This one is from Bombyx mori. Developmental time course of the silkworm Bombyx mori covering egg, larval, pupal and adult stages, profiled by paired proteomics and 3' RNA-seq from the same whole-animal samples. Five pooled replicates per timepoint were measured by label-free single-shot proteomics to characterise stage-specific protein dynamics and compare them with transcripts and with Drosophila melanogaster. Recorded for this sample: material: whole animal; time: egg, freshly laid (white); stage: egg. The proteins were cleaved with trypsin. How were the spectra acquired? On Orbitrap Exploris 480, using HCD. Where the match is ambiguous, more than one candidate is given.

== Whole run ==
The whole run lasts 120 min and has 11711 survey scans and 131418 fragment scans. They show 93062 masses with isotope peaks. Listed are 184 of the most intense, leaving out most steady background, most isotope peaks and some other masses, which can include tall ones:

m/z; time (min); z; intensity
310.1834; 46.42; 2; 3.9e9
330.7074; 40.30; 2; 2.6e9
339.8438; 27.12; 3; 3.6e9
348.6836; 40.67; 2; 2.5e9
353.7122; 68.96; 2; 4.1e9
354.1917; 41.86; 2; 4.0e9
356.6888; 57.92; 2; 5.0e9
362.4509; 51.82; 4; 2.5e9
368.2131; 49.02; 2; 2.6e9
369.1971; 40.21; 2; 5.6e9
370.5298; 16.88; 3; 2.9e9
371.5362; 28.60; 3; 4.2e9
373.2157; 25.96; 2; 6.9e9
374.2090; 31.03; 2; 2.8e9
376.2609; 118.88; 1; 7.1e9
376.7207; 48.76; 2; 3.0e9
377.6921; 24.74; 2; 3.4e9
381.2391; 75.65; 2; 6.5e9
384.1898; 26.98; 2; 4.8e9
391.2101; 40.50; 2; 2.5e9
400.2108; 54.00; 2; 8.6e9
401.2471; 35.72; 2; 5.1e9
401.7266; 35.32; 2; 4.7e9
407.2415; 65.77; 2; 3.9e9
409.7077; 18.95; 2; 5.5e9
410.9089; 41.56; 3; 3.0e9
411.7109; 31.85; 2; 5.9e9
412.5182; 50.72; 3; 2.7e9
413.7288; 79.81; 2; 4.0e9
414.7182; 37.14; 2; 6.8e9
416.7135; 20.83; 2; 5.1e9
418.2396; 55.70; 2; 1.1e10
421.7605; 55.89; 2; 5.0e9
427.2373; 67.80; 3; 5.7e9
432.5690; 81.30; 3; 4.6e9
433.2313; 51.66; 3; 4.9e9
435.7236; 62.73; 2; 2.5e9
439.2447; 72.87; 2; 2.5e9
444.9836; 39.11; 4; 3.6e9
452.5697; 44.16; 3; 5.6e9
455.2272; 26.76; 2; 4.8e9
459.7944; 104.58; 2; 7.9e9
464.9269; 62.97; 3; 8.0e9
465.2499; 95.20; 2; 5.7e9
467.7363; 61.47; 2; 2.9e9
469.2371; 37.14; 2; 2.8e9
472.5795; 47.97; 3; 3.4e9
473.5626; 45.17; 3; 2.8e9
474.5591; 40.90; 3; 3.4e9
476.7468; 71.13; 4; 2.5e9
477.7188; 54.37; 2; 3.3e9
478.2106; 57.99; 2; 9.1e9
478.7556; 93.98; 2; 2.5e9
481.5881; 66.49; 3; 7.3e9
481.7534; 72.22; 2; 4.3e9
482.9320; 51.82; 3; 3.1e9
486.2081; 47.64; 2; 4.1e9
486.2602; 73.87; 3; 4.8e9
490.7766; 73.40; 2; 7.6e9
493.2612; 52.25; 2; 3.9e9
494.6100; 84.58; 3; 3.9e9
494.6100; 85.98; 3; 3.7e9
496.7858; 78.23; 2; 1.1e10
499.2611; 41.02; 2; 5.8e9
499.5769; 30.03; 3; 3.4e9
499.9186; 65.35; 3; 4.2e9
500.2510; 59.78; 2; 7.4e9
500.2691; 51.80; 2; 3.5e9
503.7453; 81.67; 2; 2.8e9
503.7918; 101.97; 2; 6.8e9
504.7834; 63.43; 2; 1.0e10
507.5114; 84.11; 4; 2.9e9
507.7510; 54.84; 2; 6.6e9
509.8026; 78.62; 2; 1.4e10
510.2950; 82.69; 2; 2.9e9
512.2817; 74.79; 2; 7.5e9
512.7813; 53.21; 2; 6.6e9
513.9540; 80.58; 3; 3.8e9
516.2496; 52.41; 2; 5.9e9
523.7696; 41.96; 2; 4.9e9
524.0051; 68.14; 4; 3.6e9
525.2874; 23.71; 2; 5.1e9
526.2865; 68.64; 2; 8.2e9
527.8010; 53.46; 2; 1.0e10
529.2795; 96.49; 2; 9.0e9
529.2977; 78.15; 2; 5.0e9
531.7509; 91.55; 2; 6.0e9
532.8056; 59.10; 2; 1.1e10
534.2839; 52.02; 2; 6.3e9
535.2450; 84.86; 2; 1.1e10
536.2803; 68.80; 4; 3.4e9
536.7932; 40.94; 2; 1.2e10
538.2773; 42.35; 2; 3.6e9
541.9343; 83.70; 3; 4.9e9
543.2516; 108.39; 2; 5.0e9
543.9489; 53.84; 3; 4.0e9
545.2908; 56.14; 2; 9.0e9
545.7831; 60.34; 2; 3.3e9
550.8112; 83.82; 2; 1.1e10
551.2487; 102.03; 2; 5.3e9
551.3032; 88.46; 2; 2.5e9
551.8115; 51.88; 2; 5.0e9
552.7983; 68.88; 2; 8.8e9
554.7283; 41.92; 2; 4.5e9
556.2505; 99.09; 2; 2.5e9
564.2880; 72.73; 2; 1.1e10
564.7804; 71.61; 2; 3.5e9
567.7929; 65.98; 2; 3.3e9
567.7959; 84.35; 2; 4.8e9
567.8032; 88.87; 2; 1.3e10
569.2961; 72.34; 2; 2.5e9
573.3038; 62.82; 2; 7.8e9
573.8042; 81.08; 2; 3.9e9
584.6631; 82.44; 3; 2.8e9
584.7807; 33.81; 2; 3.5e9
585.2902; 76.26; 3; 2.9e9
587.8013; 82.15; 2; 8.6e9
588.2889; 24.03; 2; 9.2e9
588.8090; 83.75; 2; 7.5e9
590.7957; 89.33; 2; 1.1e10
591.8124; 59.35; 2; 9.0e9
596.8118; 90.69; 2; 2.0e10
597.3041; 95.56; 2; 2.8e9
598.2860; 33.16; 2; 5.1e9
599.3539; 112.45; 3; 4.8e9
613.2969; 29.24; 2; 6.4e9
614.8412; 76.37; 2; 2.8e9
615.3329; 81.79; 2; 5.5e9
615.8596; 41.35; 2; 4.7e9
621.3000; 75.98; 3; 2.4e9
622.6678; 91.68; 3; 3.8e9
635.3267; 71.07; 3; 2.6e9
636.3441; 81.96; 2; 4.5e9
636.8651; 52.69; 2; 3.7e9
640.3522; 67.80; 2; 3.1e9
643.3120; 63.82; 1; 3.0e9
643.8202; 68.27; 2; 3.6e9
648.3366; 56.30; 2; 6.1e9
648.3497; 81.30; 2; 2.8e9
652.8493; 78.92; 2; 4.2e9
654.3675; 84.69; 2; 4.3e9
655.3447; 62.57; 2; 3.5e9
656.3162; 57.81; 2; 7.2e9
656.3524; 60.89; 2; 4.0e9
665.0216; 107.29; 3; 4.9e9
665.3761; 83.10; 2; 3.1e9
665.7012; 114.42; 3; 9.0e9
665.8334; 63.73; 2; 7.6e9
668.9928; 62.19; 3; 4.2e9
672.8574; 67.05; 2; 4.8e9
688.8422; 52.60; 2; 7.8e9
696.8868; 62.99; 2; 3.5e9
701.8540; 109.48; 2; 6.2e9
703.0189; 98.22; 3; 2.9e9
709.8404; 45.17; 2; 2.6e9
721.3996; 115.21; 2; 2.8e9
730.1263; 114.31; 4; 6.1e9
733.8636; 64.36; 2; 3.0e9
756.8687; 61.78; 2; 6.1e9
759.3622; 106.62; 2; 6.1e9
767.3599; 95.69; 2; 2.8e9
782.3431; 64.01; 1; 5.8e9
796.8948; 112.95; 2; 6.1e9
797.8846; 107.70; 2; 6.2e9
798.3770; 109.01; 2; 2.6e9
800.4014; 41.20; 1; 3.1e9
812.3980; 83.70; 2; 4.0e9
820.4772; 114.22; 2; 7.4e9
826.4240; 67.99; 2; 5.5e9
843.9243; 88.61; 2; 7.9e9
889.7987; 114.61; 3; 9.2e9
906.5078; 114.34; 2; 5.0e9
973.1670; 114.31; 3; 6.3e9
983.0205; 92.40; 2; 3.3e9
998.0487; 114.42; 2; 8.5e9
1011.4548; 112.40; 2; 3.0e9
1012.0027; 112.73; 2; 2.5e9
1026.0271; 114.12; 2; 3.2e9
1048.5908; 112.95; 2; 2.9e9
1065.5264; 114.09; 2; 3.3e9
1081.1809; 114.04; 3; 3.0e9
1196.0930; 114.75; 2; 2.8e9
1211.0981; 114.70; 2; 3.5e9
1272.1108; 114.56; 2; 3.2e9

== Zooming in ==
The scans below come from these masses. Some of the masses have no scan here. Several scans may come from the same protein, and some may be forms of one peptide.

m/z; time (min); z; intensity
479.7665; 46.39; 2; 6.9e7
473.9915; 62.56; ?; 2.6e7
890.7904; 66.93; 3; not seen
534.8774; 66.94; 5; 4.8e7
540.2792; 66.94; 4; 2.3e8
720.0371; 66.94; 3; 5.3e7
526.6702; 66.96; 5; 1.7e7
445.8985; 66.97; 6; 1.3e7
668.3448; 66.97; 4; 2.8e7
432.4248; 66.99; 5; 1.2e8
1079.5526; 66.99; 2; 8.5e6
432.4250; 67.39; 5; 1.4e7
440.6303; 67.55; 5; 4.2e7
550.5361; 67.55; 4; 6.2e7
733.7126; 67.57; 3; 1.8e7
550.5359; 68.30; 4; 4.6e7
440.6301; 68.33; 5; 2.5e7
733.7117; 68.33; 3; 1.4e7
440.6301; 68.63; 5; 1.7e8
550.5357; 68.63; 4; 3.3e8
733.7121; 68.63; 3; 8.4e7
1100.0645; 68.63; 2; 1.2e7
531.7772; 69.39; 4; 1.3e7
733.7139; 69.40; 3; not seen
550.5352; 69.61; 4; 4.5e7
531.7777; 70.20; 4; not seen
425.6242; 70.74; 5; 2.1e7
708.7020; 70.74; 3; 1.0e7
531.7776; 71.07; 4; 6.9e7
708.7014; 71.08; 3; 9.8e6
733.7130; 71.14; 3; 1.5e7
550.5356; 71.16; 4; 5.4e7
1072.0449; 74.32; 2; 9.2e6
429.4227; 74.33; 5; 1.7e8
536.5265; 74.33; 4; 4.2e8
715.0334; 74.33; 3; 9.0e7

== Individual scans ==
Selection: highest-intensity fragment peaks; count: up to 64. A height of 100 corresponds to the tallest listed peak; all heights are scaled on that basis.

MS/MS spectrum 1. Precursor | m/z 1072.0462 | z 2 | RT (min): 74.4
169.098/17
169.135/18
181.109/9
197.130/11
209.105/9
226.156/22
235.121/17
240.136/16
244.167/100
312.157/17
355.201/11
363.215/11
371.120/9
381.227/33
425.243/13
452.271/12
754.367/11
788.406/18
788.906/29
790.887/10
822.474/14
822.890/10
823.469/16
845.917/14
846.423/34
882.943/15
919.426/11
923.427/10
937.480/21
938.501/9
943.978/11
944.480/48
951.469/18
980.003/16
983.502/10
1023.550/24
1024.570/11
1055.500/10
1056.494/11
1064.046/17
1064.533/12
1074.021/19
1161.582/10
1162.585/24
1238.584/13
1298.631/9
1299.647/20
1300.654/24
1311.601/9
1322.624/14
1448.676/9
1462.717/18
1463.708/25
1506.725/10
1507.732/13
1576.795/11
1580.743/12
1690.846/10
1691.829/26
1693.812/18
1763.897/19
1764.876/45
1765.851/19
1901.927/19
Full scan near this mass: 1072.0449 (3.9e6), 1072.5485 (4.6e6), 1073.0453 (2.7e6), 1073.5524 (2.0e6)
Assignments: {"y2+": 244.167, "y3+": 381.227, "y4+": 452.271, "y7+": 822.474, "y8+": 937.480, "y10+": 1161.582, "y11+": 1298.631, "b4+": 355.201, "b15+": 1691.829, "b15++": 846.423, "y2-H2O+": 226.156, "y3-H2O+": 363.215, "b2-H2O+": 169.098, "b3-H2O+": 240.136, "int. PVN(deam)": 312.157, "int. PVN(deam)L": 425.243}
Proposed peptide: VSAPVN(deam)LYHSHDAWLAHPK
Estimated confidence: tentative, 40%

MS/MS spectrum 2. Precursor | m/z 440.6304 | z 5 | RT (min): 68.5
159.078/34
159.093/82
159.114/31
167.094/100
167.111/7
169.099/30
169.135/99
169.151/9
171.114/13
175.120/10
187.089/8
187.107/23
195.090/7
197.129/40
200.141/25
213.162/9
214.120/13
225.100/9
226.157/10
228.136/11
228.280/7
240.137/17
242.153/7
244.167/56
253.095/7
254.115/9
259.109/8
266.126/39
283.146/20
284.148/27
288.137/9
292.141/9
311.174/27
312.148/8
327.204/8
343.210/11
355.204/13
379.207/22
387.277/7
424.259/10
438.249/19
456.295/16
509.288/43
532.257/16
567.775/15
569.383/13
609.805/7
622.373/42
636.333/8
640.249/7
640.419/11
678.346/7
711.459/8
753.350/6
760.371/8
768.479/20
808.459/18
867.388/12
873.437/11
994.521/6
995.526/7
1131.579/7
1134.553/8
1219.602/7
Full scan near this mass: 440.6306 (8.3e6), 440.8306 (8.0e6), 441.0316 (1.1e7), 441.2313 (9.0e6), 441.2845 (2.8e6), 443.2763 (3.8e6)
Assignments: {"y2+": 244.167, "y3+": 438.249, "y4+": 509.288, "y5+": 622.373, "y6+": 808.459, "y8+": 994.521, "y9+": 1131.579, "y10++": 609.805, "y11++": 678.346, "y14++": 873.437, "b2+": 187.107, "b4+": 355.204, "y2-H2O+": 226.157, "b2-H2O+": 169.099, "b3-H2O+": 240.137, "a2+": 159.114, "a4+": 327.204, "int. PVN": 311.174, "int. PVNL": 424.259, "Imm-W": 159.093, "y8+ iso1": 995.526}
Proposed peptide: VSAPVNLYHSHDAWLAH(cam)PK
Estimated confidence: fairly confident, 90%

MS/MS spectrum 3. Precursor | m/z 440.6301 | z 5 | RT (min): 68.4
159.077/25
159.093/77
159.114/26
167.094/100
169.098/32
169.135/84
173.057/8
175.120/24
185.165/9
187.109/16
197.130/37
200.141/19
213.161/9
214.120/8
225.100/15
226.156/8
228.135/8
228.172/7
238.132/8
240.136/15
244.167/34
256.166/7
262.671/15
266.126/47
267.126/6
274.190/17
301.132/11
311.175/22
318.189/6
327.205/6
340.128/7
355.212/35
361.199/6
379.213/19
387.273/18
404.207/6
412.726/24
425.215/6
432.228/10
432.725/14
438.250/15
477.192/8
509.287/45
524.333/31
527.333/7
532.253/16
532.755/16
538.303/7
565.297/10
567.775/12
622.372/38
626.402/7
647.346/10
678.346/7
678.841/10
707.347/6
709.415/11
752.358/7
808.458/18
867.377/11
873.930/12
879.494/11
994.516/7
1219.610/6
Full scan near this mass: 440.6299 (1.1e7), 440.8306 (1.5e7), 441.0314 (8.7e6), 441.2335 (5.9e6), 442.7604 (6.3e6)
The same precursor as scan 2 and at about the same time. The peaks in common include that scan's b2+, y2+, y3+, y4+, y5+, y6+, y8+ and y11++.
Assignments: {"y2+": 244.167, "y3+": 438.250, "y4+": 509.287, "y5+": 622.372, "y6+": 808.458, "y7+": 879.494, "y8+": 994.516, "y11++": 678.346, "b2+": 187.109, "y2-H2O+": 226.156, "b2-H2O+": 169.098, "b3-H2O+": 240.136, "a2+": 159.114, "int. PVN": 311.175, "int. VNL": 327.205, "int. SHD": 340.128, "int. LAH(cam)": 379.213, "int. WLAH(cam)": 565.297, "Imm-W": 159.093, "y11++ iso1": 678.841}
Proposed peptide: VSAPVNLYHSHDAWLAH(cam)PK
Estimated confidence: fairly confident, 90%

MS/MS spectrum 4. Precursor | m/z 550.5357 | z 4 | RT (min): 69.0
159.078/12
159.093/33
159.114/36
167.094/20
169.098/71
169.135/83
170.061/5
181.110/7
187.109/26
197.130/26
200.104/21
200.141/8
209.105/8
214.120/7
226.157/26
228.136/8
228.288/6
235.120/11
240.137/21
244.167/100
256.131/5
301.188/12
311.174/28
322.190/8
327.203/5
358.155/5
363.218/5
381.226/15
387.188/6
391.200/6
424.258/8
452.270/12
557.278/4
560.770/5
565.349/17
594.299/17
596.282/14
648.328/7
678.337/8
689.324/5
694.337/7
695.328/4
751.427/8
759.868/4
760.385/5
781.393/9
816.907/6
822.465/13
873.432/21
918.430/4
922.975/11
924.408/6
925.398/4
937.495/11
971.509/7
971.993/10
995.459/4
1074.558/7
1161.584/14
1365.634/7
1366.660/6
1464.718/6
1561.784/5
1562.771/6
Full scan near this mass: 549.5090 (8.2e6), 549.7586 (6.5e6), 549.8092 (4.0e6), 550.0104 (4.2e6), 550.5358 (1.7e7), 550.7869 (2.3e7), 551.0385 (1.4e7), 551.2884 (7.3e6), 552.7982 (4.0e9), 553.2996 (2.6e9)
Same neutral mass as scan 3, in a different charge state. A modification may sit on another residue here, which would move the fragments between the two sites. Shared peaks include that scan's b2+, y2+ and y11++.
Assignments: {"y2+": 244.167, "y3+": 381.226, "y4+": 452.270, "y5+": 565.349, "y6+": 751.427, "y7+": 822.465, "y8+": 937.495, "y9+": 1074.558, "y10+": 1161.584, "y11++": 678.337, "y12++": 759.868, "y14++": 873.432, "y15++": 922.975, "b2+": 187.109, "y2-H2O+": 226.157, "y3-H2O+": 363.218, "b2-H2O+": 169.098, "b3-H2O+": 240.137, "a2+": 159.114, "int. SA": 159.078, "int. PV-CO": 169.135, "int. AH-CO": 181.110, "int. PV": 197.130, "int. NL-CO": 200.141, "int. AH": 209.105, "int. VN": 214.120, "int. NL": 228.136, "int. HP": 235.120, "int. SAP": 256.131, "int. PVN": 311.174, "int. LAH": 322.190, "int. VNL": 327.203, "int. YH(cam)": 358.155, "int. NLY": 391.200, "int. PVNL": 424.258, "Imm-W": 159.093}
Proposed peptide: VSAPVNLYH(cam)SHDAWLAHPK
Estimated confidence: fairly confident, 90%

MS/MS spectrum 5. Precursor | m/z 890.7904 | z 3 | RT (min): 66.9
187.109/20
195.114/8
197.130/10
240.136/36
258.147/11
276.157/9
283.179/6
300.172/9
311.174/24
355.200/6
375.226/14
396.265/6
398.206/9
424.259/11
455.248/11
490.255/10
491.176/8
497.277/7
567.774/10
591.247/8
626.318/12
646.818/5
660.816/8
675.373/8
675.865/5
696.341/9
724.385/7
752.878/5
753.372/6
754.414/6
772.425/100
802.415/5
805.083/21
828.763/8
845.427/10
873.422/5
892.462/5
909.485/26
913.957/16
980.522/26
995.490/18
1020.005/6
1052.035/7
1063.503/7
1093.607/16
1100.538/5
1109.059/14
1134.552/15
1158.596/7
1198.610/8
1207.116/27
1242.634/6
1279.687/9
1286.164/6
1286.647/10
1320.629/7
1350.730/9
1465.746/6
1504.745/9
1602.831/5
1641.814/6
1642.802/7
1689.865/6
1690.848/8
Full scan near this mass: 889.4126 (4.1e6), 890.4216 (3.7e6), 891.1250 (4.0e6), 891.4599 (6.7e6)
Against scan 2, the neutral mass is about 471.23 Da heavier. The peaks in common include scan 2's b2+ and b4+. Moved by the same mass: scan 2's y3+ to 909.485 (y7+ here), y4+ to 980.522 (y8+ here), y5+ to 1093.607 (y9+ here), y6+ to 1279.687 (y10+ here), y8+ to 1465.746 (y12+ here).
Assignments: {"y2+": 276.157, "y3+": 375.226, "y4+": 490.255, "y5+": 675.373, "y6+": 772.425, "y7+": 909.485, "y7++": 455.248, "y8+": 980.522, "y9+": 1093.607, "y10+": 1279.687, "y11+": 1350.730, "y11++": 675.865, "y12+": 1465.746, "y13+": 1602.831, "y14+": 1689.865, "y14++": 845.427, "y15++": 913.957, "y16++": 995.490, "y17++": 1052.035, "y18++": 1109.059, "y19++": 1158.596, "y20++": 1207.116, "y20+++": 805.083, "y21++": 1242.634, "y21+++": 828.763, "y22++": 1286.164, "b2+": 187.109, "b3+": 258.147, "b4+": 355.200, "b13++": 696.341, "b15+": 1690.848, "y6-H2O+": 754.414, "y7-NH3+": 892.462, "y18-NH3++": 1100.538, "y20-NH3++": 1198.610, "b3-H2O+": 240.136, "int. PV": 197.130, "int. PK(cam)": 283.179, "int. WL": 300.172, "int. PVN": 311.174, "int. PK(cam)D": 398.206, "int. PVNL": 424.259, "int. PK(cam)DV": 497.277, "int. PK(cam)DVE": 626.318, "int. PVNLYH": 724.385}
Proposed peptide: VSAPVNLYHSHDAWLAHPK(cam)DVEK
Estimated confidence: fairly confident, 90%

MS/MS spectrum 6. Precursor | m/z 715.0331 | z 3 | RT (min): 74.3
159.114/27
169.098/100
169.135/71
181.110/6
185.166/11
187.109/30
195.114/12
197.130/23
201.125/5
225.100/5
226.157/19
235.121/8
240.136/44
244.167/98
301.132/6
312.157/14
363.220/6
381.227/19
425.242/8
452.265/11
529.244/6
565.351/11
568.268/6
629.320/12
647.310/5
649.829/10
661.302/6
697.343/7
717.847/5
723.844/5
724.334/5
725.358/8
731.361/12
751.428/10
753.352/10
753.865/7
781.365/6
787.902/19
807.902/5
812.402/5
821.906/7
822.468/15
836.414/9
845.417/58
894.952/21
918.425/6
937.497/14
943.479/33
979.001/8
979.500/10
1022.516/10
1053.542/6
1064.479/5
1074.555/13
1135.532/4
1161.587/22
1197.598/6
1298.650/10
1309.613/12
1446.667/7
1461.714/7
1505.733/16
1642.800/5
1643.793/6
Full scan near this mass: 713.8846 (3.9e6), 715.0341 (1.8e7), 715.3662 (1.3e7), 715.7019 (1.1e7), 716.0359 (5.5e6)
Relative to scan 4, the neutral mass is about 56.04 Da lighter. The peaks in common include that scan's y3+, y4+, y5+, y6+, y7+, y8+, y9+ and y10+. Shifted by that mass, divided by the ion's charge: that scan's y14++ to 845.417, y15++ to 894.952.
Assignments: {"y2+": 244.167, "y3+": 381.227, "y4+": 452.265, "y5+": 565.351, "y6+": 751.428, "y7+": 822.468, "y8+": 937.497, "y9+": 1074.555, "y10+": 1161.587, "y11+": 1298.650, "y11++": 649.829, "y12+": 1461.714, "y12++": 731.361, "y13++": 787.902, "y14++": 845.417, "y15++": 894.952, "y16++": 943.479, "y16+++": 629.320, "y17++": 979.001, "y18++": 1022.516, "b2+": 187.109, "y2-H2O+": 226.157, "y3-H2O+": 363.220, "y14-H2O++": 836.414, "b2-H2O+": 169.098, "b3-H2O+": 240.136, "b14-NH3++": 781.365, "a2+": 159.114, "int. PV-CO": 169.135, "int. PV": 197.130, "int. HS": 225.100, "int. HP": 235.121, "int. YH": 301.132, "int. PVN(deam)": 312.157, "int. PVN(deam)L": 425.242, "int. N(deam)LYH": 529.244, "y17++ iso1": 979.500}
Proposed peptide: VSAPVN(deam)LYHSHDAWLAHPK
Estimated confidence: confident, 99%

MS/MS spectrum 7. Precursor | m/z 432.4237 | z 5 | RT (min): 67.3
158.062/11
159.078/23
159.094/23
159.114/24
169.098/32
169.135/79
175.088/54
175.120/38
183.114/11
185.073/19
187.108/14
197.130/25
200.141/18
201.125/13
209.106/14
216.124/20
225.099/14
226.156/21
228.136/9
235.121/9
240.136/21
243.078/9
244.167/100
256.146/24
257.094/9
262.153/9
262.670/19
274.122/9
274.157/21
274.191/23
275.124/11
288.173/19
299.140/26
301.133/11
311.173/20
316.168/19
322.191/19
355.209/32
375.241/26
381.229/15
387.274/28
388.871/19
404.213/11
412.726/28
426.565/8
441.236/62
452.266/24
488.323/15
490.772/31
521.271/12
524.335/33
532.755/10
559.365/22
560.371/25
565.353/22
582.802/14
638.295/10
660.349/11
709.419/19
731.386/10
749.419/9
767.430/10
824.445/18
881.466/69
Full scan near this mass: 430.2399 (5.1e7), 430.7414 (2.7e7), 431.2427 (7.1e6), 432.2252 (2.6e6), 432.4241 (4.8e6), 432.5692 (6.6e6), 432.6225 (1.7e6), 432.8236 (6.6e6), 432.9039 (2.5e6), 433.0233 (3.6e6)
Assignments: {"y2+": 244.167, "y3+": 381.229, "y4+": 452.266, "y5+": 565.353, "y6+": 767.430, "b2+": 187.108, "y2-H2O+": 226.156, "b2-H2O+": 169.098, "b3-H2O+": 240.136, "a2+": 159.114, "Imm-W": 159.094}
Proposed peptide: VSAPVNLYHSHDAW(ox)LAHPK
Estimated confidence: tentative, 40%

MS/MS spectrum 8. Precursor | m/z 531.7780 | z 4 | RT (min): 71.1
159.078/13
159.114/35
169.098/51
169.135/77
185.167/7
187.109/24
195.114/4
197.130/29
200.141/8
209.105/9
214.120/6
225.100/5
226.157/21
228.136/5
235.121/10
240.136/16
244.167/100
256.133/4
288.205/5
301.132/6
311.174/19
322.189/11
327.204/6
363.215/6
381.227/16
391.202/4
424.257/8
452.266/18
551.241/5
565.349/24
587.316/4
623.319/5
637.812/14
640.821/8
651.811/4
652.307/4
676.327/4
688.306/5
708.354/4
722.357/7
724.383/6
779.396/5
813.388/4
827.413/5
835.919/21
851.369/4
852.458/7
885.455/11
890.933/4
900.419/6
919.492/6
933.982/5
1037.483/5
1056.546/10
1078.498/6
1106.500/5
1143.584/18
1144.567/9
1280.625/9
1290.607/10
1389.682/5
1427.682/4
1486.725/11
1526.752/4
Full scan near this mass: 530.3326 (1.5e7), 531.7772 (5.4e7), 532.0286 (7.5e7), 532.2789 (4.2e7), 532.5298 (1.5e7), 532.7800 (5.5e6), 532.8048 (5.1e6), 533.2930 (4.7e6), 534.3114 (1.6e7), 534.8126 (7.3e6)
Relative to scan 4, the neutral mass is about 75.03 Da lighter. The peaks in common include scan 4's b2+, y2+, y3+, y4+ and y5+. Moved by the same mass, divided by the ion's charge: that scan's y11++ to 640.821, y12++ to 722.357, y14++ to 835.919, y15++ to 885.455.
Assignments: {"y2+": 244.167, "y3+": 381.227, "y4+": 452.266, "y5+": 565.349, "y8+": 919.492, "y9+": 1056.546, "y10+": 1143.584, "y11+": 1280.625, "y11++": 640.821, "y12++": 722.357, "y14++": 835.919, "y15++": 885.455, "y16++": 933.982, "b2+": 187.109, "b12++": 651.811, "y2-H2O+": 226.157, "y3-H2O+": 363.215, "y14-NH3++": 827.413, "b2-H2O+": 169.098, "b3-H2O+": 240.136, "a2+": 159.114, "int. SA": 159.078, "int. PV-CO": 169.135, "int. PV": 197.130, "int. NL-CO": 200.141, "int. AH": 209.105, "int. VN": 214.120, "int. HS": 225.100, "int. NL": 228.136, "int. HP": 235.121, "int. SAP": 256.133, "int. YH": 301.132, "int. PVN": 311.174, "int. LAH": 322.189, "int. VNL": 327.204, "int. NLY": 391.202, "int. PVNL": 424.257, "int. PVNLYH": 724.383, "b12++ iso1": 652.307}
Proposed peptide: VSAPVNLYHSHD(-h2o)AWLAHPK
Estimated confidence: fairly confident, 85%

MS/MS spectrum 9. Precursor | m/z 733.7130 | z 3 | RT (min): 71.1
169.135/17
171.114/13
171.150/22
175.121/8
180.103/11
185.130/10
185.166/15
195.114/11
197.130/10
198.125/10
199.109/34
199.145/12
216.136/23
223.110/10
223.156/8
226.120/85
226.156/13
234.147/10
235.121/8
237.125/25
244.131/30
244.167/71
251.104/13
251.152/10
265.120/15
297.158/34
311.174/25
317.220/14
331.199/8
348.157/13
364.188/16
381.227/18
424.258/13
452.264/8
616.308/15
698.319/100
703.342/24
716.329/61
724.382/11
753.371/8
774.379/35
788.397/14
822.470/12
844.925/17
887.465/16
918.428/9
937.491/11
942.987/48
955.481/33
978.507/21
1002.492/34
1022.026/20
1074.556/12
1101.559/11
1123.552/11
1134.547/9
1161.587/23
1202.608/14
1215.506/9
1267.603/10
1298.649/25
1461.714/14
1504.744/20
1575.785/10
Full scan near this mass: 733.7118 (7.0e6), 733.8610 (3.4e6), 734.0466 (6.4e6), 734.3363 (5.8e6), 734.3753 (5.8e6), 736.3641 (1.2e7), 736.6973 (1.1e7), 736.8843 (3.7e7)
Same neutral mass as scan 4, at another charge, but 2 min later. A modification may sit on another residue here, which would move the fragments between the two sites. Shared peaks include scan 4's y2+, y3+, y4+, y7+, y8+, y9+ and y10+.
Assignments: {"y2+": 244.167, "y3+": 381.227, "y4+": 452.264, "y7+": 822.470, "y8+": 937.491, "y9+": 1074.556, "y10+": 1161.587, "y11+": 1298.649, "y12+": 1461.714, "y14++": 844.925, "y16++": 942.987, "y17++": 978.507, "y18++": 1022.026, "b2+": 244.131, "y2-H2O+": 226.156, "b2-H2O+": 226.120, "b3-H2O+": 297.158, "a2+": 216.136, "int. PV-CO": 169.135, "int. LA": 185.130, "int. PV": 197.130, "int. HP": 235.121, "int. PVN": 311.174, "int. PVNL": 424.258, "int. PVNLYH": 724.382}
Proposed peptide: (cam)-VSAPVNLYHSHDAWLAHPK
Estimated confidence: fairly confident, 85%

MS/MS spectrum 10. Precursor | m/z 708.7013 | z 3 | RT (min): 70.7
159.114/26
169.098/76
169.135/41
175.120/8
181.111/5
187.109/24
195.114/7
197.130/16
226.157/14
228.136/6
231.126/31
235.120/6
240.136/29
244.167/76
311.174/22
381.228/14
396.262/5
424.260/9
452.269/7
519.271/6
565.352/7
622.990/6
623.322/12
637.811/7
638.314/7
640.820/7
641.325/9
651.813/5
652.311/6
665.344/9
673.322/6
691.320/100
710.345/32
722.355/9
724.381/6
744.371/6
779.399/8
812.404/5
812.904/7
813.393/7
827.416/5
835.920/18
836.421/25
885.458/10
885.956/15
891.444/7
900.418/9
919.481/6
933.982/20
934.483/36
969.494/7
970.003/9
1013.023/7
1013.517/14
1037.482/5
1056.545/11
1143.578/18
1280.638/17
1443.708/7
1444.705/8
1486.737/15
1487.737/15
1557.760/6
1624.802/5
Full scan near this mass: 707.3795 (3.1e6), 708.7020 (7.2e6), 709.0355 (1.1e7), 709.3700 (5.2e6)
Same neutral mass as scan 8, in a different charge state and at about the same time. Shared peaks include scan 8's y9+, y10+, y11+, y11++, y12++, y14++, y15++ and y16++.
Assignments: {"y2+": 244.167, "y3+": 381.228, "y4+": 452.269, "y5+": 565.352, "y8+": 919.481, "y9+": 1056.545, "y10+": 1143.578, "y11+": 1280.638, "y11++": 640.820, "y12+": 1443.708, "y12++": 722.355, "y14++": 835.920, "y15++": 885.458, "y16++": 933.982, "y16+++": 622.990, "y17++": 969.494, "y18++": 1013.023, "b2+": 187.109, "b12++": 651.813, "y2-H2O+": 226.157, "y14-NH3++": 827.416, "b2-H2O+": 169.098, "b3-H2O+": 240.136, "a2+": 159.114, "int. PV-CO": 169.135, "int. PV": 197.130, "int. NL": 228.136, "int. HP": 235.120, "int. PVN": 311.174, "int. PVNL": 424.260, "int. PVNLYH": 724.381, "y16+++ iso1": 623.322, "y11++ iso1": 641.325, "b12++ iso1": 652.311, "y14++ iso1": 836.421, "y15++ iso1": 885.956, "y16++ iso1": 934.483, "y17++ iso1": 970.003, "y18++ iso1": 1013.517, "y12+ iso1": 1444.705}
Proposed peptide: VSAPVNLYHSHD(-h2o)AWLAHPK
Estimated confidence: fairly confident, 85%

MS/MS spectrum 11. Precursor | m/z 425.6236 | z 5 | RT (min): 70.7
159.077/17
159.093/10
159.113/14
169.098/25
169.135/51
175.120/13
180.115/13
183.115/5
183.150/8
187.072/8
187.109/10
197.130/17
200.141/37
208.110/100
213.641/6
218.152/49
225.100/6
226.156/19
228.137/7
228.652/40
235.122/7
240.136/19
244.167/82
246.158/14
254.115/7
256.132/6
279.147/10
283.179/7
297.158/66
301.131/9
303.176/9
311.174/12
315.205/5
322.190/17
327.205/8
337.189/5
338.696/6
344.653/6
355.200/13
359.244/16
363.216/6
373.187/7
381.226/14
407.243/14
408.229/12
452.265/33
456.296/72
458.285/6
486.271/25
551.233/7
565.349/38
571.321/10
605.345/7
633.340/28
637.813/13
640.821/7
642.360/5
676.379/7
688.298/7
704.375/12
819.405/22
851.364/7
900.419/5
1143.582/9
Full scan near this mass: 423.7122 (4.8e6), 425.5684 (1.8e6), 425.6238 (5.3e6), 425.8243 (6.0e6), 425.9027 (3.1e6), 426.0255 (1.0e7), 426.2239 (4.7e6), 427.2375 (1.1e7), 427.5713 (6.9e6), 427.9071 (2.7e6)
Assignments: {"y2+": 244.167, "y3+": 381.226, "y4+": 452.265, "y5+": 565.349, "y5++": 283.179, "y10+": 1143.582, "y11++": 640.821, "b2+": 187.109, "b4+": 355.200, "y2-H2O+": 226.156, "y3-H2O+": 363.216, "b2-H2O+": 169.098, "b3-H2O+": 240.136, "b4-H2O+": 337.189, "a2+": 159.113, "a4+": 327.205, "int. SAP": 256.132, "int. PVN": 311.174, "int. LAH": 322.190, "Imm-W": 159.093}
Proposed peptide: VSAPVNLYHSHD(-h2o)AWLAHPK
Estimated confidence: doubtful, 25%
Other possibilities: VSAPVNLYHS(-h2o)HDAWLAHPK, doubtful, 15%
These differ only in where the modification sits.

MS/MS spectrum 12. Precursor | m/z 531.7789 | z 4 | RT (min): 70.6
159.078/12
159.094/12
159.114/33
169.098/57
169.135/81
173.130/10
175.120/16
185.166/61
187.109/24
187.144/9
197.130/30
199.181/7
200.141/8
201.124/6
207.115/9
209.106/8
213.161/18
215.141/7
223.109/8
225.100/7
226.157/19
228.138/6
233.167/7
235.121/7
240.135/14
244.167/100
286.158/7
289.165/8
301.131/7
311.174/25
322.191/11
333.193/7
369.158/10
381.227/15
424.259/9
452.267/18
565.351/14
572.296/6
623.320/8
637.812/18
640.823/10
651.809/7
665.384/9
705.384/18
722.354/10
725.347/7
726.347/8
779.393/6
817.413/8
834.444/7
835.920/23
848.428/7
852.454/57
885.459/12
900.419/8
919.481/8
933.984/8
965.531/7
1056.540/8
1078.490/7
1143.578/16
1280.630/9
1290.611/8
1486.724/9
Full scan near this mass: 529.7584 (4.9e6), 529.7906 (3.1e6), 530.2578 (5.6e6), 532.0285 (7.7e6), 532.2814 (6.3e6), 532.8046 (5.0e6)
Same precursor as scan 8. The peaks in common include scan 8's y9+, y10+, y11+, y11++, y12++, y14++, y15++ and y16++.
Assignments: {"y2+": 244.167, "y3+": 381.227, "y4+": 452.267, "y5+": 565.351, "y8+": 919.481, "y9+": 1056.540, "y10+": 1143.578, "y10++": 572.296, "y11+": 1280.630, "y11++": 640.823, "y12++": 722.354, "y14++": 835.920, "y15++": 885.459, "y16++": 933.984, "b2+": 187.109, "b12++": 651.809, "y2-H2O+": 226.157, "b2-H2O+": 169.098, "b3-H2O+": 240.135, "a2+": 159.114, "int. PVN": 311.174, "int. LAH": 322.191, "int. PVNL": 424.259, "Imm-W": 159.094}
Proposed peptide: VSAPVNLYHSHD(-h2o)AWLAHPK
Estimated confidence: fairly confident, 85%

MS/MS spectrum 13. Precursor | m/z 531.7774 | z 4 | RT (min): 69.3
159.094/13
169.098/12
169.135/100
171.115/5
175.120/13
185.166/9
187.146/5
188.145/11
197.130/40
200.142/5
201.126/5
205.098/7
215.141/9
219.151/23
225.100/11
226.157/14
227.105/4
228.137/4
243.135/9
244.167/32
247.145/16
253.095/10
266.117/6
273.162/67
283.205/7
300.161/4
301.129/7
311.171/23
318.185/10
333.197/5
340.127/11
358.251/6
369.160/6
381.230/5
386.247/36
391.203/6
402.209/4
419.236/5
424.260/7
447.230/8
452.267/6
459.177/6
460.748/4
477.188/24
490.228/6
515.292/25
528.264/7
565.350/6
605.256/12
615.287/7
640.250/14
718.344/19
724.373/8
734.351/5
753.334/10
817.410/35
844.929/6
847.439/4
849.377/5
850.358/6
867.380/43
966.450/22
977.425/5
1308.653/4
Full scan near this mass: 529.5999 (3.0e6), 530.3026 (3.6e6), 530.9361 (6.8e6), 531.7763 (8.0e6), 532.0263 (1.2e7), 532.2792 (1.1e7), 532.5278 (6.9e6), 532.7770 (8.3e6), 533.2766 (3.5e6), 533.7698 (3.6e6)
Assignments: {"y2+": 244.167, "y3+": 381.230, "y4+": 452.267, "y5+": 565.350, "y14++": 844.929, "b2+": 169.098, "y2-H2O+": 226.157, "y8-NH3++": 460.748, "Imm-W": 159.094}
Proposed peptide: VS(-h2o)APVNLYHSHDAWLAHPK
Estimated confidence: doubtful, 35%

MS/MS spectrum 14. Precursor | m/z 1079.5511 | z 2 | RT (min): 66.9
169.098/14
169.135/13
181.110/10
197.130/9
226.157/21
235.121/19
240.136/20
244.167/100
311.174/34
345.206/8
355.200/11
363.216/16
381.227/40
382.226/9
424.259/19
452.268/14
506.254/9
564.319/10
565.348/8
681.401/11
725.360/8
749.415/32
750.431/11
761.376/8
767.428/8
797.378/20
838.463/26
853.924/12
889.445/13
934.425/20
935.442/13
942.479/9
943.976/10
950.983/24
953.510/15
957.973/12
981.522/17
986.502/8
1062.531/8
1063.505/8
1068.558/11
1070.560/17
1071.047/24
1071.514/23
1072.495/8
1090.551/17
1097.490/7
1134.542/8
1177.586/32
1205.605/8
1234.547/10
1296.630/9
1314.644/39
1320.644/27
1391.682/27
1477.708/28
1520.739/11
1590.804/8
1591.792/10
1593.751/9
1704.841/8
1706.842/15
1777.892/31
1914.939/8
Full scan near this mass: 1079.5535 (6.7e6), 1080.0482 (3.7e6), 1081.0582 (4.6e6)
Compared with scan 4, the neutral mass is about 41.03 Da lighter. The peaks in common include scan 4's y2+, y3+, y4+ and y5+.
Assignments: {"y2+": 244.167, "y3+": 381.227, "y4+": 452.268, "y5+": 565.348, "y6+": 767.428, "y7+": 838.463, "y9+": 1090.551, "y10+": 1177.586, "y11+": 1314.644, "y12+": 1477.708, "y13+": 1590.804, "y14+": 1704.841, "y16++": 950.983, "y17++": 986.502, "b4+": 355.200, "b7+": 681.401, "b9+": 981.522, "b10+": 1068.558, "b11+": 1205.605, "b12+": 1320.644, "b13+": 1391.682, "b14+": 1593.751, "b14++": 797.378, "b15+": 1706.842, "b15++": 853.924, "b16+": 1777.892, "b16++": 889.445, "b17+": 1914.939, "b17++": 957.973, "y2-H2O+": 226.157, "y3-H2O+": 363.216, "y11-H2O+": 1296.630, "b2-H2O+": 169.098, "b3-H2O+": 240.136, "precursor-NH3++": 1071.047, "int. PV-CO": 169.135, "int. PV": 197.130, "int. HP": 235.121, "int. PVN": 311.174, "int. PVNL": 424.259}
Proposed peptide: VSAPVNLYHSHDAW(ox)LAHPK
Estimated confidence: fairly confident, 90%

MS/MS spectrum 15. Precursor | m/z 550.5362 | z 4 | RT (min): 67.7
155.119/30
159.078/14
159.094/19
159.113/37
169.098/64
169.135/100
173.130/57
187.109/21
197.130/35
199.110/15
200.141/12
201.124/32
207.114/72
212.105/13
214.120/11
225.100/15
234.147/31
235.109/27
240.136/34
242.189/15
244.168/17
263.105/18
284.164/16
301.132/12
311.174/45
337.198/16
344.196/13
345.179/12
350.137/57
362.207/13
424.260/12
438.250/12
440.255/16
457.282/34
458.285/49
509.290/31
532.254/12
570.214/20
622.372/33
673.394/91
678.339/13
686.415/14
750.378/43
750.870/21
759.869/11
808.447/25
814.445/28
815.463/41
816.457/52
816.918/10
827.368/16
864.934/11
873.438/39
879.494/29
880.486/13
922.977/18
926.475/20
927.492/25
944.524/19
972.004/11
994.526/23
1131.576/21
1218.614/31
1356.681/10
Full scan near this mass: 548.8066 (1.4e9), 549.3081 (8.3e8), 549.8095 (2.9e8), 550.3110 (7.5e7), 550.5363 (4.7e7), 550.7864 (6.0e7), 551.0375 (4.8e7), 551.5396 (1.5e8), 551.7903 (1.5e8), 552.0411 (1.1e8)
Same neutral mass as scan 2, in a different charge state. The peaks in common include scan 2's y3+, y4+, y5+, y6+, y8+, y9+, y11++ and y14++.
Assignments: {"y2+": 244.168, "y3+": 438.250, "y4+": 509.290, "y5+": 622.372, "y6+": 808.447, "y7+": 879.494, "y7++": 440.255, "y8+": 994.526, "y9+": 1131.576, "y10+": 1218.614, "y11++": 678.339, "y12++": 759.869, "y14++": 873.438, "y15++": 922.977, "b2+": 187.109, "y12-H2O++": 750.870, "y14-NH3++": 864.934, "b2-H2O+": 169.098, "b3-H2O+": 240.136, "a2+": 159.113, "int. PVN": 311.174, "int. PVNL": 424.260, "Imm-W": 159.094}
Proposed peptide: VSAPVNLYHSHDAWLAH(cam)PK
Estimated confidence: fairly confident, 90%

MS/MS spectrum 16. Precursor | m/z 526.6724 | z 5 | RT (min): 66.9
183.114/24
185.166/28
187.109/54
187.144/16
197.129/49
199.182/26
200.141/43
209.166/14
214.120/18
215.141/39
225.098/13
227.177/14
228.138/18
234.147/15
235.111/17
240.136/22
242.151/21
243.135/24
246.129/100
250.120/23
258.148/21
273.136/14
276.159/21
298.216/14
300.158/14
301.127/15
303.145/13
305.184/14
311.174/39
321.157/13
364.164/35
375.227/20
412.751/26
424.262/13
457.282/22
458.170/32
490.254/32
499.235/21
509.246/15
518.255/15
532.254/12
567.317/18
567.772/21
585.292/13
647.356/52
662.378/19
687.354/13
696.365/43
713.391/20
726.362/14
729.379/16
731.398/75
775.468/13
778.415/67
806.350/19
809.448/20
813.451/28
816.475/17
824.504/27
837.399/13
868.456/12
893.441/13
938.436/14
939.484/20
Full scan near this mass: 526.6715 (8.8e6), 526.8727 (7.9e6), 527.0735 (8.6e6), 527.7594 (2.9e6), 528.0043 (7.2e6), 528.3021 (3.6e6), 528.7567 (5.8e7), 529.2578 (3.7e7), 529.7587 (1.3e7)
Assignments: {"y2+": 276.159, "y3+": 375.227, "y4+": 490.254, "y6+": 731.398, "y7+": 868.456, "y8+": 939.484, "y15++": 893.441, "b2+": 187.109, "b3+": 258.148, "y6-H2O+": 713.391, "b3-H2O+": 240.136, "b15-NH3++": 837.399, "int. PVN": 311.174, "int. PVNL": 424.262, "int. P(ox)KDVE": 585.292}
Proposed peptide: VSAPVNLYHSHDAWLAHP(ox)KDVEK
Estimated confidence: tentative, 40%

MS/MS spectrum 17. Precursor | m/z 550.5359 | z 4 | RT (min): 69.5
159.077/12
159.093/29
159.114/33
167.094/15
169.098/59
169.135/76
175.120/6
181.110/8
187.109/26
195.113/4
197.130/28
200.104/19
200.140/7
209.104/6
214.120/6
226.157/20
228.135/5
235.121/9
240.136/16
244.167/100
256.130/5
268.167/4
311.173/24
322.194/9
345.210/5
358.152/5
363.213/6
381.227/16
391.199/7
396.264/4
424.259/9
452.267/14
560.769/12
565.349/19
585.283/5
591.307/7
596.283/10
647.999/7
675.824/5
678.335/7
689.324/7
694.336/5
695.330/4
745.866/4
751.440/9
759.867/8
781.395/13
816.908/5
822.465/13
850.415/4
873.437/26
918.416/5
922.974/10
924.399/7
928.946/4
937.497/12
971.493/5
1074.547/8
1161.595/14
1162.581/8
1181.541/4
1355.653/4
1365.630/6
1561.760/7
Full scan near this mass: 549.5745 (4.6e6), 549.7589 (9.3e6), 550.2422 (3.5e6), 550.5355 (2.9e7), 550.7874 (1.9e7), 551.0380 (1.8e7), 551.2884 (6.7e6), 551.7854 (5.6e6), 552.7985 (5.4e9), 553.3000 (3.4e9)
The same neutral mass as scan 3, at another charge. A modification may sit on another residue here, which would move the fragments between the two sites. Recurring here: scan 3's b2+, y2+ and y11++.
Assignments: {"y2+": 244.167, "y3+": 381.227, "y4+": 452.267, "y5+": 565.349, "y6+": 751.440, "y7+": 822.465, "y8+": 937.497, "y9+": 1074.547, "y10+": 1161.595, "y11+": 1355.653, "y11++": 678.335, "y12++": 759.867, "y14++": 873.437, "y15++": 922.974, "y16++": 971.493, "y16+++": 647.999, "b2+": 187.109, "b12++": 689.324, "y2-H2O+": 226.157, "b2-H2O+": 169.098, "b3-H2O+": 240.136, "a2+": 159.114, "int. SA": 159.077, "int. PV-CO": 169.135, "int. AH-CO": 181.110, "int. PV": 197.130, "int. NL-CO": 200.140, "int. AH": 209.104, "int. VN": 214.120, "int. NL": 228.135, "int. HP": 235.121, "int. SAP": 256.130, "int. APV": 268.167, "int. PVN": 311.173, "int. YH(cam)": 358.152, "int. NLY": 391.199, "int. PVNL": 424.259, "int. NLYH(cam)": 585.283, "Imm-W": 159.093}
Proposed peptide: VSAPVNLYH(cam)SHDAWLAHPK
Estimated confidence: fairly confident, 85%

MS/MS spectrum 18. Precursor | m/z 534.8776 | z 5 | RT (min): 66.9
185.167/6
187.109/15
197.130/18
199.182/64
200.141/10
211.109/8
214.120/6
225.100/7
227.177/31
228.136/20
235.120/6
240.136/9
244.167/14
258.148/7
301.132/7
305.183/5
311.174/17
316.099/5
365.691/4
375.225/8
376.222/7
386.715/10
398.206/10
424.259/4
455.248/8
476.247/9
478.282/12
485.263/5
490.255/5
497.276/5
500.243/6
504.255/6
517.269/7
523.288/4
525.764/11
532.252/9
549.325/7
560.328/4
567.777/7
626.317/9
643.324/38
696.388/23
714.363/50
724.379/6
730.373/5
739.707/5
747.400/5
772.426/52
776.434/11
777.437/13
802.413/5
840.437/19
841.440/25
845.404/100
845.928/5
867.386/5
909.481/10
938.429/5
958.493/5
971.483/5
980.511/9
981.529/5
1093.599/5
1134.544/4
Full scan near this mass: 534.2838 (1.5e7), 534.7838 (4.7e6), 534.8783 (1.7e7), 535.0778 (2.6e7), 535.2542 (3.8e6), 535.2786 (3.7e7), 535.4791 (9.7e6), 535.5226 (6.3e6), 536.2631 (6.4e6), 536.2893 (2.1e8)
Assignments: {"y3+": 375.225, "y4+": 490.255, "y6+": 772.426, "y6++": 386.715, "y7+": 909.481, "y7++": 455.248, "y8+": 980.511, "y9+": 1093.599, "y18+++": 739.707, "b2+": 187.109, "b3+": 258.148, "b9+": 981.529, "b15++": 845.928, "y12-H2O++": 724.379, "b3-H2O+": 240.136, "b10-H2O++": 525.764, "int. PVN": 311.174, "int. PK(cam)D": 398.206, "int. PVNL": 424.259, "int. PK(cam)DV": 497.276, "int. PK(cam)DVE": 626.317}
Proposed peptide: VSAPVNLYHSHDAWLAHPK(cam)DVEK
Estimated confidence: tentative, 40%

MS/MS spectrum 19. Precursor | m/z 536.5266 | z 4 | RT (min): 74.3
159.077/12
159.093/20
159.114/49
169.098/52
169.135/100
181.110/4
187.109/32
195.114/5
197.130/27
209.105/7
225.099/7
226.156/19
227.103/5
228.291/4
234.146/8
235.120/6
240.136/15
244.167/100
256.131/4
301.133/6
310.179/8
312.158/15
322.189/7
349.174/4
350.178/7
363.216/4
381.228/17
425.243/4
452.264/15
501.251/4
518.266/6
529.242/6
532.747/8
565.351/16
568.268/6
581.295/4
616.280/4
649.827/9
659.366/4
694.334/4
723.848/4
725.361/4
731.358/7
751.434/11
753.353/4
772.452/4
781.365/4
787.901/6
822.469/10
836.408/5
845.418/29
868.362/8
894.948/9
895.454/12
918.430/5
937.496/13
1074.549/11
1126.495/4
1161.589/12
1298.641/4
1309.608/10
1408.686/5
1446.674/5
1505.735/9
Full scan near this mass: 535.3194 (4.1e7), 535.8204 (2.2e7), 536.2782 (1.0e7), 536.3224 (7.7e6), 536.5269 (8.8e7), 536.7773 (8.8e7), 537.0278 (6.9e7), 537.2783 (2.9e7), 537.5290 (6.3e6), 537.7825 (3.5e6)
Same neutral mass as scan 6, in a different charge state and at about the same time. Shared peaks include scan 6's y9+, y10+, y11+, y11++, y12++, y13++, y14++ and y15++.
Assignments: {"y2+": 244.167, "y3+": 381.228, "y4+": 452.264, "y5+": 565.351, "y6+": 751.434, "y7+": 822.469, "y8+": 937.496, "y9+": 1074.549, "y10+": 1161.589, "y10++": 581.295, "y11+": 1298.641, "y11++": 649.827, "y12++": 731.358, "y13++": 787.901, "y14++": 845.418, "y15++": 894.948, "b2+": 187.109, "y2-H2O+": 226.156, "y3-H2O+": 363.216, "y14-H2O++": 836.408, "b2-H2O+": 169.098, "b3-H2O+": 240.136, "b14-NH3++": 781.365, "a2+": 159.114, "int. SA": 159.077, "int. PV-CO": 169.135, "int. AH-CO": 181.110, "int. PV": 197.130, "int. AH": 209.105, "int. HS": 225.099, "int. HP": 235.120, "int. SAP": 256.131, "int. YH": 301.133, "int. PVN(deam)": 312.158, "int. LAH": 322.189, "int. PVN(deam)L": 425.243, "int. LYHS": 501.251, "int. N(deam)LYH": 529.242, "Imm-W": 159.093, "y15++ iso1": 895.454}
Proposed peptide: VSAPVN(deam)LYHSHDAWLAHPK
Estimated confidence: confident, 99%

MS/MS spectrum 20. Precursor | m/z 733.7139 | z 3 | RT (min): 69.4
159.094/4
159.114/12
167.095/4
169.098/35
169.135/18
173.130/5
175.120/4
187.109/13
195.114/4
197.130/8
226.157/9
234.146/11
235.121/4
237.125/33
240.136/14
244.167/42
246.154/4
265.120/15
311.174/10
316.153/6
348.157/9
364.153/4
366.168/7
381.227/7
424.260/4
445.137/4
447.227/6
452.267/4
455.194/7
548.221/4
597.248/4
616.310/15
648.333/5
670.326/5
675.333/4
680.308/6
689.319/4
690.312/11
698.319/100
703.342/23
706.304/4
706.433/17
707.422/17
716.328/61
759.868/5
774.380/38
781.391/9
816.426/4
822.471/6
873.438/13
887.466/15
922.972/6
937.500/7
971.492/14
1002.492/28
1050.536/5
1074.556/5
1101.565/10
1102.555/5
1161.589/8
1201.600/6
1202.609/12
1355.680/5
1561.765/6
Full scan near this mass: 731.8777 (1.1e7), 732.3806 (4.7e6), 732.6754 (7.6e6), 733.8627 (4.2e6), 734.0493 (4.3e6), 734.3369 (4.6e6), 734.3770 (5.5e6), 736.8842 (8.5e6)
The same precursor as scan 9, but 2 min earlier. A modification may sit on another residue here, which would move the fragments between the two sites. Shared peaks include scan 9's y2+, y3+, y4+, y7+, y8+, y9+ and y10+.
Assignments: {"y2+": 244.167, "y3+": 381.227, "y4+": 452.267, "y7+": 822.471, "y8+": 937.500, "y9+": 1074.556, "y10+": 1161.589, "y11+": 1355.680, "y12++": 759.868, "y13++": 816.426, "y14++": 873.438, "y15++": 922.972, "y16++": 971.492, "y18++": 1050.536, "b2+": 187.109, "y2-H2O+": 226.157, "b2-H2O+": 169.098, "b3-H2O+": 240.136, "a2+": 159.114, "int. PVN": 311.174, "int. PVNL": 424.260, "Imm-W": 159.094}
Proposed peptide: VSAPVNLYH(cam)SHDAWLAHPK
Estimated confidence: fairly confident, 90%

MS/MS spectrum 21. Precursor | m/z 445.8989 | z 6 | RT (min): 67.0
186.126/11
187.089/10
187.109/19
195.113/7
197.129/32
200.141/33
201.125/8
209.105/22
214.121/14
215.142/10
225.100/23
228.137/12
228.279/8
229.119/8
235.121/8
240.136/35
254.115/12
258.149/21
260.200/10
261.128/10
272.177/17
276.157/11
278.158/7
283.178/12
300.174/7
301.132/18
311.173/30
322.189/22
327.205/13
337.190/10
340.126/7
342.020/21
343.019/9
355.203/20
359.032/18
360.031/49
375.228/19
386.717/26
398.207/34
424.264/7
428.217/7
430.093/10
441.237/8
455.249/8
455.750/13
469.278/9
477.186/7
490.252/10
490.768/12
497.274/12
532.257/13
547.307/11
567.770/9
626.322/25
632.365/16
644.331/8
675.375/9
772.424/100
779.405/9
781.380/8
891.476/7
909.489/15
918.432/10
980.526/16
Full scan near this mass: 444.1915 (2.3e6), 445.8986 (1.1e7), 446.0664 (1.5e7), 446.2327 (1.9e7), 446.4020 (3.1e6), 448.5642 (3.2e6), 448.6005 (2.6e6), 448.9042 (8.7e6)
Same neutral mass as scan 5, in a different charge state and at about the same time. The peaks in common include scan 5's y2+, y3+, y4+, y5+, y6+, y7+, y7++ and y8+.
Assignments: {"y2+": 276.157, "y3+": 375.228, "y4+": 490.252, "y5+": 675.375, "y6+": 772.424, "y6++": 386.717, "y7+": 909.489, "y7++": 455.249, "y8+": 980.526, "y8++": 490.768, "y9++": 547.307, "b2+": 187.109, "b3+": 258.149, "b4+": 355.203, "y7-H2O+": 891.476, "b3-H2O+": 240.136, "b4-H2O+": 337.190, "a4+": 327.205, "int. PVN": 311.173, "int. LAH": 322.189, "int. SHD": 340.126, "int. PK(cam)D": 398.207, "int. HSHD": 477.186, "int. PK(cam)DV": 497.274, "int. PK(cam)DVE": 626.322}
Proposed peptide: VSAPVNLYHSHDAWLAHPK(cam)DVEK
Estimated confidence: fairly confident, 85%

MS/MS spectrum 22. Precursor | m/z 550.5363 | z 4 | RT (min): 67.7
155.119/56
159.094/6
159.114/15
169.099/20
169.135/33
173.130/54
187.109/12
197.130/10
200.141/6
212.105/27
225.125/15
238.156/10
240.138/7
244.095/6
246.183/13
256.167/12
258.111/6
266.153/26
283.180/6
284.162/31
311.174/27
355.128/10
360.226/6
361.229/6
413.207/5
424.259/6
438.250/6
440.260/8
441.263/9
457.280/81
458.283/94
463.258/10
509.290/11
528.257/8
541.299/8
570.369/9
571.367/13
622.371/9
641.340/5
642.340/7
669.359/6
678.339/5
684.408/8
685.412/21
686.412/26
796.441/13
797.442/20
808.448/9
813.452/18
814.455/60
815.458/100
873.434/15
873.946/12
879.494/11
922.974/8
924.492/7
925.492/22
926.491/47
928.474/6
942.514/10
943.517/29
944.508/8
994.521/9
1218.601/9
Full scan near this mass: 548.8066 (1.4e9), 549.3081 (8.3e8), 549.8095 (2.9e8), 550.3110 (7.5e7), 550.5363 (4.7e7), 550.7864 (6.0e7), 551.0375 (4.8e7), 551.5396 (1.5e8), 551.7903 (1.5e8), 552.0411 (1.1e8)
Assignments: {"y3+": 438.250, "y4+": 509.290, "y5+": 622.371, "y6+": 808.448, "y7+": 879.494, "y8+": 994.521, "y10+": 1218.601, "y11++": 678.339, "y14++": 873.434, "y15++": 922.974, "b2+": 187.109, "y2-H2O+": 283.180, "y2-NH3+": 284.162, "b2-H2O+": 169.099, "b3-H2O+": 240.138, "a2+": 159.114, "Imm-W": 159.094}
Proposed peptide: VSAPVNLYHSHDAWLAHPK(cam)
Estimated confidence: doubtful, 30%
Other possibilities: VSAPVNLYHSHDAWLAH(cam)PK, doubtful, 10%
These differ only in where the modification sits.

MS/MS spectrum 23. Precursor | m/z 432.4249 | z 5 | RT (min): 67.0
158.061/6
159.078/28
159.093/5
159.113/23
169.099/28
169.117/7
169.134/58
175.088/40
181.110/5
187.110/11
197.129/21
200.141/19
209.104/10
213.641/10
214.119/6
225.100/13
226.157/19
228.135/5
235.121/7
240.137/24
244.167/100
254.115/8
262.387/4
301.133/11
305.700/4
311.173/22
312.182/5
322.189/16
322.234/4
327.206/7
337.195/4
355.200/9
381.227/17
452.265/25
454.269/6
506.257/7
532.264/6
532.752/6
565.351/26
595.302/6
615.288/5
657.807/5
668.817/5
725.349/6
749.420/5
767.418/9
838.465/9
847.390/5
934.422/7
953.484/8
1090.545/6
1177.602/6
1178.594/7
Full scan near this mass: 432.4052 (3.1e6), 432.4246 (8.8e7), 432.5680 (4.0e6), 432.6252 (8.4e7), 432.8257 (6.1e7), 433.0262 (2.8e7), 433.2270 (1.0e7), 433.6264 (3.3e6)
Same neutral mass as scan 14, at another charge and at about the same time. Recurring here: scan 14's y2+, y3+, y4+, y5+, y6+, y7+, y9+ and y10+.
Assignments: {"y2+": 244.167, "y3+": 381.227, "y4+": 452.265, "y5+": 565.351, "y6+": 767.418, "y7+": 838.465, "y8+": 953.484, "y9+": 1090.545, "y10+": 1177.602, "b2+": 187.110, "b4+": 355.200, "b5+": 454.269, "y2-H2O+": 226.157, "b2-H2O+": 169.099, "b3-H2O+": 240.137, "b4-H2O+": 337.195, "a2+": 159.113, "a4+": 327.206, "int. SA": 159.078, "int. PV-CO": 169.134, "int. AH-CO": 181.110, "int. PV": 197.129, "int. NL-CO": 200.141, "int. AH": 209.104, "int. VN": 214.119, "int. HS": 225.100, "int. NL": 228.135, "int. HP": 235.121, "int. YH": 301.133, "int. PVN": 311.173, "int. LAH": 322.189, "Imm-W": 159.093}
Proposed peptide: VSAPVNLYHSHDAW(ox)LAHPK
Estimated confidence: fairly confident, 90%

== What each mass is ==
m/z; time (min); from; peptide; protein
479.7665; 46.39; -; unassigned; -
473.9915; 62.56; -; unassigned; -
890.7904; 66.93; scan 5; VSAPVNLYHSHDAWLAHPK(cam)DVEK; Egg-specific protein (Q17219)
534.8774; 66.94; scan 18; VSAPVNLYHSHDAWLAHPK(cam)DVEK (only a guess); Egg-specific protein (Q17219), if the peptide is right
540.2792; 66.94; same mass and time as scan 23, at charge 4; VSAPVNLYHSHDAW(ox)LAHPK; Egg-specific protein (Q17219)
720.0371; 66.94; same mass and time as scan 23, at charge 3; VSAPVNLYHSHDAW(ox)LAHPK; Egg-specific protein (Q17219)
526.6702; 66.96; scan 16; VSAPVNLYHSHDAWLAHP(ox)KDVEK (only a guess); Egg-specific protein (Q17219), if the peptide is right
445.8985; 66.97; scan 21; VSAPVNLYHSHDAWLAHPK(cam)DVEK; Egg-specific protein (Q17219)
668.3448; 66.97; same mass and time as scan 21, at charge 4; VSAPVNLYHSHDAWLAHPK(cam)DVEK; Egg-specific protein (Q17219)
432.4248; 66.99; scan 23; VSAPVNLYHSHDAW(ox)LAHPK; Egg-specific protein (Q17219)
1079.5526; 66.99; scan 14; VSAPVNLYHSHDAW(ox)LAHPK; Egg-specific protein (Q17219)
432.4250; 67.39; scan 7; VSAPVNLYHSHDAW(ox)LAHPK (only a guess); Egg-specific protein (Q17219), if the peptide is right
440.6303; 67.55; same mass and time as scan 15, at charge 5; VSAPVNLYHSHDAWLAH(cam)PK; Egg-specific protein (Q17219)
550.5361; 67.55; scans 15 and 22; VSAPVNLYHSHDAWLAH(cam)PK; Egg-specific protein (Q17219)
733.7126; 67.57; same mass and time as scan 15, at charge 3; VSAPVNLYHSHDAWLAH(cam)PK; Egg-specific protein (Q17219)
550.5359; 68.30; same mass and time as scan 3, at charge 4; VSAPVNLYHSHDAWLAH(cam)PK; Egg-specific protein (Q17219)
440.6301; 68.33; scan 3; VSAPVNLYHSHDAWLAH(cam)PK; Egg-specific protein (Q17219)
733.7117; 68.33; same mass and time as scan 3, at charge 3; VSAPVNLYHSHDAWLAH(cam)PK; Egg-specific protein (Q17219)
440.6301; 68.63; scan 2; VSAPVNLYHSHDAWLAH(cam)PK; Egg-specific protein (Q17219)
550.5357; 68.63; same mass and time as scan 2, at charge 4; VSAPVNLYHSHDAWLAH(cam)PK; Egg-specific protein (Q17219)
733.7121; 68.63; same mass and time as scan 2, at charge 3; VSAPVNLYHSHDAWLAH(cam)PK; Egg-specific protein (Q17219)
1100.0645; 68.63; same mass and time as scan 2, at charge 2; VSAPVNLYHSHDAWLAH(cam)PK; Egg-specific protein (Q17219)
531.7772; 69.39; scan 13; VS(-h2o)APVNLYHSHDAWLAHPK (only a guess); Egg-specific protein (Q17219), if the peptide is right
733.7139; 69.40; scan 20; VSAPVNLYH(cam)SHDAWLAHPK; Egg-specific protein (Q17219)
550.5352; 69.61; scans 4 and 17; VSAPVNLYH(cam)SHDAWLAHPK; Egg-specific protein (Q17219)
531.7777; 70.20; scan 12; VSAPVNLYHSHD(-h2o)AWLAHPK; Egg-specific protein (Q17219)
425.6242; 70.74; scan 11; VSAPVNLYHSHD(-h2o)AWLAHPK (only a guess); Egg-specific protein (Q17219), if the peptide is right
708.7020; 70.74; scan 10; VSAPVNLYHSHD(-h2o)AWLAHPK; Egg-specific protein (Q17219)
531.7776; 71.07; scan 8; VSAPVNLYHSHD(-h2o)AWLAHPK; Egg-specific protein (Q17219)
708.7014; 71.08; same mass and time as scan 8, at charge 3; VSAPVNLYHSHD(-h2o)AWLAHPK; Egg-specific protein (Q17219)
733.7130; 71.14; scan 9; (cam)-VSAPVNLYHSHDAWLAHPK; Egg-specific protein (Q17219)
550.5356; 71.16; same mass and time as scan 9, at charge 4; (cam)-VSAPVNLYHSHDAWLAHPK; Egg-specific protein (Q17219)
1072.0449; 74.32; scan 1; VSAPVN(deam)LYHSHDAWLAHPK (only a guess); Egg-specific protein (Q17219), if the peptide is right
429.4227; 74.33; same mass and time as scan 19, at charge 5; VSAPVN(deam)LYHSHDAWLAHPK; Egg-specific protein (Q17219)
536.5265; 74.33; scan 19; VSAPVN(deam)LYHSHDAWLAHPK; Egg-specific protein (Q17219)
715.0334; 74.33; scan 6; VSAPVN(deam)LYHSHDAWLAHPK; Egg-specific protein (Q17219)

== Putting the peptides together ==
- Scans 2, 3, 4, 5, 6, 8, 9, 10, 12, 14, 15, 17, 19, 20, 21 and 23: 2 peptides of Egg-specific protein (693022, Q17219). These scans cover residues 490-512 of its 559 residues. Scans 1, 7, 11, 13, 16, 18 and 22 may belong here too.